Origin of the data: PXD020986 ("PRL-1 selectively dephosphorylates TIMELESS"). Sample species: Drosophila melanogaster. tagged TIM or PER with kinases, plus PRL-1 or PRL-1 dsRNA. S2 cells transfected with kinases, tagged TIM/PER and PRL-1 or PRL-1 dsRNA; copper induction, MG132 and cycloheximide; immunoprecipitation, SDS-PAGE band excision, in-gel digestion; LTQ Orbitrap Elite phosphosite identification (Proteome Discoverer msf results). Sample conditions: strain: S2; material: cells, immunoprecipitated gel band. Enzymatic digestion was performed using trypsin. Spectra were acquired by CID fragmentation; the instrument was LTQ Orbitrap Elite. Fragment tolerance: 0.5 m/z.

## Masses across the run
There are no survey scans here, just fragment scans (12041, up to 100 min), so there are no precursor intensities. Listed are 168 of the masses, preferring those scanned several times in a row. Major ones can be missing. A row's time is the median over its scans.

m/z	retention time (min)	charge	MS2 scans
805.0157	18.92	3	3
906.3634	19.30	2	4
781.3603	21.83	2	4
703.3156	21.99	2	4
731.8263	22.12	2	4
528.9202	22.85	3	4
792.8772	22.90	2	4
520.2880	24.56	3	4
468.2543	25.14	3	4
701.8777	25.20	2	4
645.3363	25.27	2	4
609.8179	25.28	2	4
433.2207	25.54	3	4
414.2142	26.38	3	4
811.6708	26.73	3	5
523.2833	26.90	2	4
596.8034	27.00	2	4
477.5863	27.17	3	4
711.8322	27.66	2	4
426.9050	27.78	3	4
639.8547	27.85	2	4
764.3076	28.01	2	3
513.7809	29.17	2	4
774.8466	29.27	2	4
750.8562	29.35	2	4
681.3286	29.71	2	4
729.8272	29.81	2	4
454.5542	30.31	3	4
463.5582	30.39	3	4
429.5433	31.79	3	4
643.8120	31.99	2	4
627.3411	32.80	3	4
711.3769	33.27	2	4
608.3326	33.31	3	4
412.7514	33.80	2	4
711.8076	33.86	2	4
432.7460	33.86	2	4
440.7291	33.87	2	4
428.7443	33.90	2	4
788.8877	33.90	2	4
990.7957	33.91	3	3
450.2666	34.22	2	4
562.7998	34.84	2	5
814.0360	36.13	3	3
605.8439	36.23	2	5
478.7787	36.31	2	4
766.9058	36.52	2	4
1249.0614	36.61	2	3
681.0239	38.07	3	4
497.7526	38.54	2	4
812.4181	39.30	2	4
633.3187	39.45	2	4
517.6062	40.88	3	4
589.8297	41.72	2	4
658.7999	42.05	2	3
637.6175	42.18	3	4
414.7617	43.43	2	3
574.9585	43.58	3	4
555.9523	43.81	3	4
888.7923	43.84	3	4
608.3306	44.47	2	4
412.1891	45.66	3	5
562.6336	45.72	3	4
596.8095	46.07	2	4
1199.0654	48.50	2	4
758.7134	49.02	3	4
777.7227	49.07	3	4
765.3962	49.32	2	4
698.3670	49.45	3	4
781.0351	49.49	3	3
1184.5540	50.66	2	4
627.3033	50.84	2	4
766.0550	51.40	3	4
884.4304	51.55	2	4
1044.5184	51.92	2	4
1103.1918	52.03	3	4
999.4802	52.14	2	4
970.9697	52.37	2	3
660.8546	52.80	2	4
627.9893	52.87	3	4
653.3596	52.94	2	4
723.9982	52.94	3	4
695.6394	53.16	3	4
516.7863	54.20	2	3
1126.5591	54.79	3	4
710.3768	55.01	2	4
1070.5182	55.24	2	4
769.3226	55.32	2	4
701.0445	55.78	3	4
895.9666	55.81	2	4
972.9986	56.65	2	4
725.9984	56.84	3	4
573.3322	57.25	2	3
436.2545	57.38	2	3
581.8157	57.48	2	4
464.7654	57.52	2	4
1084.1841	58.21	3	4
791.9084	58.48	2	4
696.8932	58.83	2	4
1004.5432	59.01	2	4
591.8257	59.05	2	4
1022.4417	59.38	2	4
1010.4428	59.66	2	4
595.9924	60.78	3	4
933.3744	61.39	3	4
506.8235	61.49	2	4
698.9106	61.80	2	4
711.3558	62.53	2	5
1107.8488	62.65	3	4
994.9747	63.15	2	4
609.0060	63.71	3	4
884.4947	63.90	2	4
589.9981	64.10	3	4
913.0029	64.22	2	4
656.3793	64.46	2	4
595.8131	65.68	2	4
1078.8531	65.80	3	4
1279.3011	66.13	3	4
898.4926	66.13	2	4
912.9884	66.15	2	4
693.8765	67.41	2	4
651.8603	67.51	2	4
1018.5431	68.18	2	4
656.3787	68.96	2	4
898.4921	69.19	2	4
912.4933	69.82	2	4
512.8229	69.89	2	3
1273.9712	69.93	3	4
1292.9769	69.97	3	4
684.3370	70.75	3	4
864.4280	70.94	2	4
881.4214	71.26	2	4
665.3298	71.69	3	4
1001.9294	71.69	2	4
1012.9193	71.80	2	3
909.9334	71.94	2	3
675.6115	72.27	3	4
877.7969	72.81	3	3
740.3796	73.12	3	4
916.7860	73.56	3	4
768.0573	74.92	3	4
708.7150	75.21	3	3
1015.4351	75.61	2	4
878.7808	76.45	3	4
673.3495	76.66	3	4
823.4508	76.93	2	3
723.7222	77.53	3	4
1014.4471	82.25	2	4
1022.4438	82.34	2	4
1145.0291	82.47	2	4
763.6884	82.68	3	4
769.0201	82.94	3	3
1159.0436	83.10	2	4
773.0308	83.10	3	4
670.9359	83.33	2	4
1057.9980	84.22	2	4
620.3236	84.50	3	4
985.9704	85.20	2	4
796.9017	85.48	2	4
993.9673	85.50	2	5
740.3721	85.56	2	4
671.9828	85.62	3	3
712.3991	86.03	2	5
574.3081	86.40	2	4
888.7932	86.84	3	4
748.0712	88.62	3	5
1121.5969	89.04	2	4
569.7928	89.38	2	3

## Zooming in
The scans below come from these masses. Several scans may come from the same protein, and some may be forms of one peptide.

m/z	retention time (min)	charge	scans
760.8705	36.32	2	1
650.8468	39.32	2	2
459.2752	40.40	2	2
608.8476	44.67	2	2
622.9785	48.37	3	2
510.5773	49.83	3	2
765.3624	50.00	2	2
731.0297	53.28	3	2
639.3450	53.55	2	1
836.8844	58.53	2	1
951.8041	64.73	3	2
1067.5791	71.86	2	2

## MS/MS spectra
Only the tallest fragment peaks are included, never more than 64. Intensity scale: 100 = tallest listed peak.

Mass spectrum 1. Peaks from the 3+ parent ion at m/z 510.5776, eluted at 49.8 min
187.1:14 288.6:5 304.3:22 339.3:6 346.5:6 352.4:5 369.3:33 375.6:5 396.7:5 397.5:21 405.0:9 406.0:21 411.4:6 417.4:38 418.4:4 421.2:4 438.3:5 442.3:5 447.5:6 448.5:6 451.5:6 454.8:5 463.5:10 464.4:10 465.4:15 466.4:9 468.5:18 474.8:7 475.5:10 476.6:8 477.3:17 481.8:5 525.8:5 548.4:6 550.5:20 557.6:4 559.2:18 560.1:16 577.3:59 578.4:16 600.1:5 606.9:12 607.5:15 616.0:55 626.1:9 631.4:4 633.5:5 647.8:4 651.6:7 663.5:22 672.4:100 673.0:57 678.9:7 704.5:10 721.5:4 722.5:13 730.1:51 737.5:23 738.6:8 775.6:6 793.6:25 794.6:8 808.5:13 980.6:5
Top candidate: ADLLHTAAC[Carbamidomethyl]C[Carbamidomethyl]LER (prob. 99%)
From: U5 small nuclear ribonucleoprotein 200 kDa helicase (Brr2, Q9VUV9)
Labelled peaks: 304.3 = y2, 369.3 = y5^2, 397.5 = b8^2, 405.0 = y6^2, 417.4 = y3, 418.4 = y3 isotope, 468.5 = b9-18^2, 477.3 = b9^2, 548.4 = b10-18^2, 550.5 = b5, 557.6 = b10^2, 577.3 = y4, 578.4 = y4 isotope, 606.9 = y10-18^2, 616.0 = y10^2, 633.5 = b6-18, 651.6 = b6, 663.5 = y11-18^2, 672.4 = y11^2, 704.5 = b7-18, 722.5 = b7, 730.1 = y12^2, 737.5 = y5, 738.6 = y5 isotope, 775.6 = b8-18, 793.6 = b8, 794.6 = b8 isotope, 808.5 = y6, 980.6 = y8

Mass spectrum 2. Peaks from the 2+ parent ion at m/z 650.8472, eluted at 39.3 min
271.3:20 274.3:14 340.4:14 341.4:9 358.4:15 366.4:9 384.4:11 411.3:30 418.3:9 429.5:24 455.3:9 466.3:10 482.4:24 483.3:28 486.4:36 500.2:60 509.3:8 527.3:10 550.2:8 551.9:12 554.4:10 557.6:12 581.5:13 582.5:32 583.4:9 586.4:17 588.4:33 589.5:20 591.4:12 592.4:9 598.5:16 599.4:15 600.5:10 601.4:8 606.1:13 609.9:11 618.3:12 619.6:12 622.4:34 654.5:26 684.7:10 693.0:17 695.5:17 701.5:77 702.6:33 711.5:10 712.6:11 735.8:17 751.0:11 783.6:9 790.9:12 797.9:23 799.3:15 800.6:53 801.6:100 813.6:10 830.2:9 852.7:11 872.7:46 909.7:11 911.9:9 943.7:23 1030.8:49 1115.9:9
Top candidate: ANSNLVLQADVR at M+1 (prob. 30%); or ANSNLVLQ[Deamidated]ADVR (prob. 5%)
The extra dalton could be deamidation or an isotope peak.
From: U5 small nuclear ribonucleoprotein 200 kDa helicase (Brr2, Q9VUV9), if the peptide is right
Labelled peaks for the leading candidate: 274.3 = y2, 482.4 = b5-18, 483.3 = b5-17, 500.2 = b5, 588.4 = y5, 695.5 = b7-17, 701.5 = y6, 702.6 = y6 isotope, 712.6 = b7, 800.6 = y7

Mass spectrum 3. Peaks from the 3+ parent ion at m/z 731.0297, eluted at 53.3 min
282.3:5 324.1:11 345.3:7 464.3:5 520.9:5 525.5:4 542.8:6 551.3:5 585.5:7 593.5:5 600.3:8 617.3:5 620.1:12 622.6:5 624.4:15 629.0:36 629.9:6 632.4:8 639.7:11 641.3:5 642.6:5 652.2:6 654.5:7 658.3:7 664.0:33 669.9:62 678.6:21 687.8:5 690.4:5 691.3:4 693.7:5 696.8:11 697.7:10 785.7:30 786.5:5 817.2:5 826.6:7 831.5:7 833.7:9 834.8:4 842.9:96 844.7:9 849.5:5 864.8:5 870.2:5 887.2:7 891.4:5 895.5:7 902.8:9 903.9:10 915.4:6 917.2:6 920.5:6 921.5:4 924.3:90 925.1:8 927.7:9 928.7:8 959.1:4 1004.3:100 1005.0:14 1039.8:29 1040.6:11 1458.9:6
Top candidate: LAC[Carbamidomethyl]YNLTVSELTGDHQLTR (prob. 99%)
From: U5 small nuclear ribonucleoprotein 200 kDa helicase (Brr2, Q9VUV9)
Labelled peaks: 345.3 = b3, 464.3 = y8^2, 520.9 = y9^2, 585.5 = y10^2, 620.1 = y11-18^2, 629.0 = y11^2, 654.5 = y5, 669.9 = y17^3, 678.6 = y12^2, 785.7 = y14^2, 833.7 = y15-18^2, 842.9 = y15^2, 924.3 = y16^2, 927.7 = y8, 1004.3 = y17^2, 1039.8 = y18^2

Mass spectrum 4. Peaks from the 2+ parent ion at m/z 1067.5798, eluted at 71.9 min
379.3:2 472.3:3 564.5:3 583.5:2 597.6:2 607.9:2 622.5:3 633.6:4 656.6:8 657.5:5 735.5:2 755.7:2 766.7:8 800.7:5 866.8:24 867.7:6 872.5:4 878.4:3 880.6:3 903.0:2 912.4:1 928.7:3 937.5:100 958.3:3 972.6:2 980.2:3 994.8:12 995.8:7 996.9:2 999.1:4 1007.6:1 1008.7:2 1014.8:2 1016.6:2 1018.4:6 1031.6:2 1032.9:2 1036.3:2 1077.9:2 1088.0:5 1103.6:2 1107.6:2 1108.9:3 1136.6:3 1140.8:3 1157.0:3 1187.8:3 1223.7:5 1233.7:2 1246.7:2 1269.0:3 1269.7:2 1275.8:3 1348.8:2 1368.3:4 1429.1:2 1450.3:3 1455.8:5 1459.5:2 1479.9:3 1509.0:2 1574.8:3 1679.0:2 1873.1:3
Top candidate: NM[Oxidation]PPTELLDLQPLPISALR (prob. 90%)
From: U5 small nuclear ribonucleoprotein 200 kDa helicase (Brr2, Q9VUV9)
Labelled peaks: 656.6 = y6, 866.8 = y8, 867.7 = y8 isotope, 937.5 = y17^2, 994.8 = y9, 995.8 = y9 isotope, 1140.8 = b10, 1269.0 = b11, 1348.8 = b12-17, 1679.0 = y15, 1873.1 = y17

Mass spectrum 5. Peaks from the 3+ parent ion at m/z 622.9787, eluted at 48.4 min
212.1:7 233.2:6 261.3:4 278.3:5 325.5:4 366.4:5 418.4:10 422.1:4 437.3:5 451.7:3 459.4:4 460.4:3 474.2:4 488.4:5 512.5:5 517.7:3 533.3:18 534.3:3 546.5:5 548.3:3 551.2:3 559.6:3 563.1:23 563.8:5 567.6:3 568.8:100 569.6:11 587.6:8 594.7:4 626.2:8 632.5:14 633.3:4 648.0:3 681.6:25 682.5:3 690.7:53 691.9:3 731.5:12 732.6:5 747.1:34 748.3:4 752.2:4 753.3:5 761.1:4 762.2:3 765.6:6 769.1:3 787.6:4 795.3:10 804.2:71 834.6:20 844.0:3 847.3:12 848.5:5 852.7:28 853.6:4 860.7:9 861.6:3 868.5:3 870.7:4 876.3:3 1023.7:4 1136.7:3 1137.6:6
Top candidate: YPNIELNYEVVDKDR (prob. 99%)
From: U5 small nuclear ribonucleoprotein 200 kDa helicase (Brr2, Q9VUV9)
Labelled peaks: 233.2 = a2, 261.3 = b2, 418.4 = y3, 488.4 = b4, 512.5 = y8^2, 533.3 = y4, 534.3 = y4 isotope, 568.8 = b9^2 or y14^3, 569.6 = y9^2, 626.2 = y10^2, 632.5 = y5, 681.6 = y11-18^2, 690.7 = y11^2, 731.5 = y6, 732.6 = y6 isotope, 747.1 = y12^2, 795.3 = y13-18^2, 804.2 = y13^2, 847.3 = b14^2, 852.7 = y14^2, 860.7 = y7, 861.6 = y7 isotope, 1023.7 = y8, 1136.7 = b9, 1137.6 = y9

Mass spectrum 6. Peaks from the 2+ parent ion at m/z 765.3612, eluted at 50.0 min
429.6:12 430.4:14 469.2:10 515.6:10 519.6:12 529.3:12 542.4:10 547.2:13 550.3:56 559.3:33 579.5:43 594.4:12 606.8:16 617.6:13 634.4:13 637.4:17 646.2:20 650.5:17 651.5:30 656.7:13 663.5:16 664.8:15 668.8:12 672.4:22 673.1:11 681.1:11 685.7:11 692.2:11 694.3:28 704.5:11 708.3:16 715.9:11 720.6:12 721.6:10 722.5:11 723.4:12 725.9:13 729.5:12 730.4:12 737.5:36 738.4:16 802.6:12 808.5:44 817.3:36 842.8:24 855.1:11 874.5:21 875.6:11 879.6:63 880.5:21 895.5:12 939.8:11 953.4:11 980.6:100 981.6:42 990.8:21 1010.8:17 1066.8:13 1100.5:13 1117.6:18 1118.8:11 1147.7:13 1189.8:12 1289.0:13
The same neutral mass as scan 1, at another charge and at about the same time. Shared peaks include scan 1's b5, b6, b7, y5, y6 and y8.
Top candidate: ADLLHTAAC[Carbamidomethyl]C[Carbamidomethyl]LER (prob. 99%)
From: U5 small nuclear ribonucleoprotein 200 kDa helicase (Brr2, Q9VUV9)
Labelled peaks: 550.3 = b5, 559.3 = y9^2, 651.5 = b6, 704.5 = b7-18, 722.5 = b7, 737.5 = y5, 738.4 = y5 isotope, 808.5 = y6, 879.6 = y7, 880.5 = y7 isotope, 980.6 = y8, 981.6 = y8 isotope, 1117.6 = y9, 1118.8 = y9 isotope

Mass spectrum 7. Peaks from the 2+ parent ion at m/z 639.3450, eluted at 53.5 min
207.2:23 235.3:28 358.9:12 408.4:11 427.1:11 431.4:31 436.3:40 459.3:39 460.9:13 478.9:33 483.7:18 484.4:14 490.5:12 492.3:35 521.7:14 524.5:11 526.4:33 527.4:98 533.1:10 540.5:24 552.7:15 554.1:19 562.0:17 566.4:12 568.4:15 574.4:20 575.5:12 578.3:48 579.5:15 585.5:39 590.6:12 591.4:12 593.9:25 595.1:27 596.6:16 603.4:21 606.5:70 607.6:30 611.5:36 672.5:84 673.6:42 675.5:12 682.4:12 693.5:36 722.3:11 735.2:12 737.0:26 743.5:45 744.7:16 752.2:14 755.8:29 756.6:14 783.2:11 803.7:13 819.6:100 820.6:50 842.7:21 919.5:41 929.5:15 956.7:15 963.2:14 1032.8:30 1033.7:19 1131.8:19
Top candidate: [Gln->pyro-Glu]-QLPHFSPEIVK (prob. 99%)
From: U5 small nuclear ribonucleoprotein 200 kDa helicase (Brr2, Q9VUV9)
Labelled peaks: 207.2 = b2-18, 431.4 = a4, 459.3 = b4, 478.9 = y8^2, 527.4 = y9^2, 568.4 = y5-17, 585.5 = y5, 606.5 = b5, 607.6 = b5 isotope, 672.5 = y6, 673.6 = y6 isotope, 675.5 = b6-18, 693.5 = b6, 819.6 = y7, 820.6 = y7 isotope, 919.5 = b8, 956.7 = y8, 1032.8 = b9, 1033.7 = b9 isotope, 1131.8 = b10

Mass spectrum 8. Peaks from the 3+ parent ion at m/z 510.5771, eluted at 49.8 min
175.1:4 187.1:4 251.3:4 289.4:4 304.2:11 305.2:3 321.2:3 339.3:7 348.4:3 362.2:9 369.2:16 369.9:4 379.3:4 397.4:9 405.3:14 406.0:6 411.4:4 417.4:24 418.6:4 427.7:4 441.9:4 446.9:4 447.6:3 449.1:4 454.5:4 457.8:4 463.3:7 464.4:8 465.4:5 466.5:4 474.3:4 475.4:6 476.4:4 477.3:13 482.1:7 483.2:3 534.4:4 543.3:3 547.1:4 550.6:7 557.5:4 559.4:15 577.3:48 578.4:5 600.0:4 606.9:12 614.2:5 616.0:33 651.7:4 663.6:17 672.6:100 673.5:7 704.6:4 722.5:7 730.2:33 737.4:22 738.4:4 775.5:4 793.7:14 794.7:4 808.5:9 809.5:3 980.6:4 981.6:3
The same precursor as scan 1 and at about the same time. Recurring here: that scan's y4, y5, y5^2, y6, y8, y10^2, y11^2 and y12^2.
Top candidate: ADLLHTAAC[Carbamidomethyl]C[Carbamidomethyl]LER (prob. 99%)
From: U5 small nuclear ribonucleoprotein 200 kDa helicase (Brr2, Q9VUV9)
Labelled peaks: 175.1 = y1, 187.1 = b2, 304.2 = y2, 362.2 = b7^2, 369.2 = y5^2, 397.4 = b8^2, 417.4 = y3, 418.6 = y3 isotope, 477.3 = b9^2, 557.5 = b10^2, 559.4 = y9^2 or y4-18, 577.3 = y4, 578.4 = y4 isotope, 606.9 = y10-18^2, 616.0 = y10^2, 663.6 = y11-18^2, 672.6 = y11^2, 722.5 = b7, 730.2 = y12^2, 737.4 = y5, 738.4 = y5 isotope, 793.7 = b8, 794.7 = b8 isotope, 808.5 = y6, 809.5 = y6 isotope, 980.6 = y8

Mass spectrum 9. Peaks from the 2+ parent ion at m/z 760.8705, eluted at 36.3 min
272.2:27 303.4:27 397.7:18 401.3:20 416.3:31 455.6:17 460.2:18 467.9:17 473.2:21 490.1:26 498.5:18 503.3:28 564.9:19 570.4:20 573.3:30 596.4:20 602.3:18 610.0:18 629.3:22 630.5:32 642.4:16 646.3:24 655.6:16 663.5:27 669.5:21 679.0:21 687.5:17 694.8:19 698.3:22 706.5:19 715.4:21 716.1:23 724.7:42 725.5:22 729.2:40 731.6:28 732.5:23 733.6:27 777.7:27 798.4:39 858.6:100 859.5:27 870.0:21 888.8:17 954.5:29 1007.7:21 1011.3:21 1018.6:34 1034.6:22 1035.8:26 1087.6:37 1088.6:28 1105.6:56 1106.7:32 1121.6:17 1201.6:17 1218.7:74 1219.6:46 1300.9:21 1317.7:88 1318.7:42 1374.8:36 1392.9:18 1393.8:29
Top candidate: RDEATGEVC[Carbamidomethyl]SLVGK (prob. 99%)
From: U5 small nuclear ribonucleoprotein 200 kDa helicase (Brr2, Q9VUV9)
Labelled peaks: 272.2 = b2, 303.4 = y3, 401.3 = b3, 416.3 = y4, 503.3 = y5, 573.3 = b5, 602.3 = a6, 630.5 = b6, 646.3 = y6-17, 663.5 = y6, 858.6 = b8, 859.5 = b8 isotope, 1018.6 = b9, 1087.6 = b10-18, 1088.6 = b10-18 isotope, 1105.6 = b10, 1106.7 = b10 isotope, 1201.6 = b11-17, 1218.7 = b11, 1219.6 = b11 isotope, 1317.7 = b12, 1318.7 = b12 isotope, 1374.8 = b13

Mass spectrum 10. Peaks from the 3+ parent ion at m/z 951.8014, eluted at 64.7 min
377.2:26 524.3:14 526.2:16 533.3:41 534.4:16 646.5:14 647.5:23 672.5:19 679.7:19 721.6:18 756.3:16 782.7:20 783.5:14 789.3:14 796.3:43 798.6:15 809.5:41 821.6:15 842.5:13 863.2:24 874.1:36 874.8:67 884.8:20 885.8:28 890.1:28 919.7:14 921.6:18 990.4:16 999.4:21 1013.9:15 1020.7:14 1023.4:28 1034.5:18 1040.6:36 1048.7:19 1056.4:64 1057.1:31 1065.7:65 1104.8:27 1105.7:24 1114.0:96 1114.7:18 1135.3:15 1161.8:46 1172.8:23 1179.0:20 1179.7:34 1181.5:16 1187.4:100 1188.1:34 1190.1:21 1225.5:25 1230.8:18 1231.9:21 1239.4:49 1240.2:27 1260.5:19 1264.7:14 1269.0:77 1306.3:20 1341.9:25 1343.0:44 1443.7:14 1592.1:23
Top candidate: GLFYFDNSYRPVSLEQQYIGVTEK (prob. 90%)
From: U5 small nuclear ribonucleoprotein 200 kDa helicase (Brr2, Q9VUV9)
Labelled peaks: 377.2 = y3, 533.3 = y5, 534.4 = y5 isotope, 646.5 = y6, 721.6 = b12-18^2, 796.3 = y14^2, 809.5 = y7, 821.6 = b14-18^2, 874.1 = y15^2, 999.4 = y17^2, 1023.4 = b17^2, 1048.7 = y9-17, 1056.4 = y18^2, 1065.7 = y9, 1104.8 = b18^2 or y19-18^2, 1114.0 = y19^2, 1187.4 = y20^2, 1239.4 = b21^2, 1269.0 = y21^2

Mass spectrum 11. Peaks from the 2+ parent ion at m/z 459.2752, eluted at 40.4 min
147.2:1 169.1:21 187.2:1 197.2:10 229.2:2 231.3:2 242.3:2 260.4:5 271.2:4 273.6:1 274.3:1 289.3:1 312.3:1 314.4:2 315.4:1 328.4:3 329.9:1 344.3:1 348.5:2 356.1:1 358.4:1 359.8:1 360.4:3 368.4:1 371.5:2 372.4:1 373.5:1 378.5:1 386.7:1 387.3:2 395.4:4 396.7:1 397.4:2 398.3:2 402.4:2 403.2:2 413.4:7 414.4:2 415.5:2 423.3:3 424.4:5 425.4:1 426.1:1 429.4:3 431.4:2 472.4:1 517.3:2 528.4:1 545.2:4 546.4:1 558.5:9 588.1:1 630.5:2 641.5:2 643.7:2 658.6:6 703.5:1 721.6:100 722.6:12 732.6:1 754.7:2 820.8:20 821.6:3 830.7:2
Top candidate: PVYNAILK (prob. 99%)
From: U5 small nuclear ribonucleoprotein 200 kDa helicase (Brr2, Q9VUV9)
Labelled peaks: 169.1 = a2, 197.2 = b2, 260.4 = y2, 360.4 = b3, 558.5 = y5, 630.5 = a6, 641.5 = b6-17, 658.6 = b6, 721.6 = y6, 722.6 = y6 isotope, 820.8 = y7, 821.6 = y7 isotope

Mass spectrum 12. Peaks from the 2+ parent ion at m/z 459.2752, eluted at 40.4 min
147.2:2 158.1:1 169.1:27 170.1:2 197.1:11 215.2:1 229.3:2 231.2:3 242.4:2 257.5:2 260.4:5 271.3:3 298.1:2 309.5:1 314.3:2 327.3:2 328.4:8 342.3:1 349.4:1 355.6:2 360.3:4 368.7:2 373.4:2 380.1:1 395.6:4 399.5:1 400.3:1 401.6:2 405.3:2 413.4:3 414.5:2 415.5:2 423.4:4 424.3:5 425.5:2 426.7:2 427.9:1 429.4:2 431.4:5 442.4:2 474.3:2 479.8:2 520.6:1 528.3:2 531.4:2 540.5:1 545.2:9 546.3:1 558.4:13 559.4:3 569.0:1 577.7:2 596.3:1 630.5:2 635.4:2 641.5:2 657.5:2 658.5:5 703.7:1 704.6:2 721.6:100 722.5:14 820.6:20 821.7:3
Same precursor as scan 11 and at about the same time. Recurring here: scan 11's b2, b3, b6, y2, y5, y6 and y7.
Top candidate: PVYNAILK (prob. 99%)
From: U5 small nuclear ribonucleoprotein 200 kDa helicase (Brr2, Q9VUV9)
Labelled peaks: 169.1 = a2, 197.1 = b2, 242.4 = y2-18, 260.4 = y2, 360.3 = b3, 373.4 = y3, 558.4 = y5, 559.4 = y5 isotope, 630.5 = a6, 658.5 = b6, 721.6 = y6, 722.5 = y6 isotope, 820.6 = y7, 821.7 = y7 isotope

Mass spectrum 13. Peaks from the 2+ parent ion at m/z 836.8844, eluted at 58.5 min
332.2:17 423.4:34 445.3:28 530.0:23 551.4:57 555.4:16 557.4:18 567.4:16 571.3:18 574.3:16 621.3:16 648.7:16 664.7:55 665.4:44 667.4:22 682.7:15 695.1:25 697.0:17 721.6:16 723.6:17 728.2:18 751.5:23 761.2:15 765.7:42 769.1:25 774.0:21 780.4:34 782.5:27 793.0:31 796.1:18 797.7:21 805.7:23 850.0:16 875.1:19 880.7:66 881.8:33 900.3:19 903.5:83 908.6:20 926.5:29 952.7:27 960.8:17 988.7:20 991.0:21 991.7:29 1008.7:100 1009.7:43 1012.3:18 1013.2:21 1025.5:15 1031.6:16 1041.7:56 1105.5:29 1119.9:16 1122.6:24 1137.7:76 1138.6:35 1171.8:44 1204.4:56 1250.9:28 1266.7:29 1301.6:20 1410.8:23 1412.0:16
Top candidate: DM[Oxidation]C[Carbamidomethyl]LEQDTLGSFLK (prob. 90%)
From: U5 small nuclear ribonucleoprotein 200 kDa helicase (Brr2, Q9VUV9)
Labelled peaks: 423.4 = b3, 551.4 = y5, 664.7 = y6, 665.4 = b5, 765.7 = y7, 880.7 = y8, 881.8 = y8 isotope, 908.6 = b7, 991.7 = y9-17 or b8-18, 1008.7 = y9, 1009.7 = y9 isotope, 1122.6 = b9, 1137.7 = y10, 1138.6 = y10 isotope, 1250.9 = y11, 1266.7 = b11, 1410.8 = y12, 1412.0 = y12 isotope

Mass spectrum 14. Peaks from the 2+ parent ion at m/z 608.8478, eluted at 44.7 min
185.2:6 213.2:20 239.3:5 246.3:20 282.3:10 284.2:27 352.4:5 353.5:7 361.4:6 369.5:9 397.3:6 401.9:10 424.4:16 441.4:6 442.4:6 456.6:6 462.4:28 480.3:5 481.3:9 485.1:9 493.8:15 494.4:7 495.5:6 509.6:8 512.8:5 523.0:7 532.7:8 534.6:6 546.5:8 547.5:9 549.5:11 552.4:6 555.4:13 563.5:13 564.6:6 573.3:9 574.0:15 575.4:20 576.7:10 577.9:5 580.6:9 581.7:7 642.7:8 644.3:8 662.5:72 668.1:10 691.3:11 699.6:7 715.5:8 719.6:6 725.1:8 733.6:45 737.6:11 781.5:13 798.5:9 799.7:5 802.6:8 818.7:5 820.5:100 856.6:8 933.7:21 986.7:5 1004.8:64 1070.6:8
Top candidate: IVALSASLTDAR (prob. 99%)
From: U5 small nuclear ribonucleoprotein 200 kDa helicase (Brr2, Q9VUV9)
Labelled peaks: 185.2 = a2, 213.2 = b2, 246.3 = y2, 284.2 = b3, 361.4 = y3, 369.5 = a4, 397.3 = b4, 462.4 = y4, 552.4 = y11^2, 555.4 = b6, 575.4 = y5, 642.7 = b7, 662.5 = y6, 715.5 = y7-18, 733.6 = y7, 737.6 = b8-18, 802.6 = y8-18, 820.5 = y8, 856.6 = b9, 933.7 = y9, 986.7 = y10-18, 1004.8 = y10

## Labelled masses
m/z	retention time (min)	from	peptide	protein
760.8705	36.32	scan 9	RDEATGEVC[Carbamidomethyl]SLVGK	Brr2
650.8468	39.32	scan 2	ANSNLVLQADVR at M+1 (only a guess)	Brr2, if the peptide is right
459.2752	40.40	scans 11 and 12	PVYNAILK	Brr2
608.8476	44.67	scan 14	IVALSASLTDAR	Brr2
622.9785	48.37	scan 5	YPNIELNYEVVDKDR	Brr2
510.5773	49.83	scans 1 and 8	ADLLHTAAC[Carbamidomethyl]C[Carbamidomethyl]LER	Brr2
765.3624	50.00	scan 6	ADLLHTAAC[Carbamidomethyl]C[Carbamidomethyl]LER	Brr2
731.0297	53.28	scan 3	LAC[Carbamidomethyl]YNLTVSELTGDHQLTR	Brr2
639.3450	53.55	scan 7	[Gln->pyro-Glu]-QLPHFSPEIVK	Brr2
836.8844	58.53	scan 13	DM[Oxidation]C[Carbamidomethyl]LEQDTLGSFLK	Brr2
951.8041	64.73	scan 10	GLFYFDNSYRPVSLEQQYIGVTEK	Brr2
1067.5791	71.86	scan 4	NM[Oxidation]PPTELLDLQPLPISALR	Brr2

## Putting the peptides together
- Scans 1, 3, 4, 5, 6, 7, 8, 9, 10, 11, 12, 13 and 14: 10 peptides of U5 small nuclear ribonucleoprotein 200 kDa helicase (Brr2, Q9VUV9). These scans cover residues 33-46, 559-577, 672-695, 740-753, 954-966, 1295-1313, 1486-1497, 1544-1551, 1966-1976 and 2018-2032 of its 2142 residues. Scan 2 may belong here too.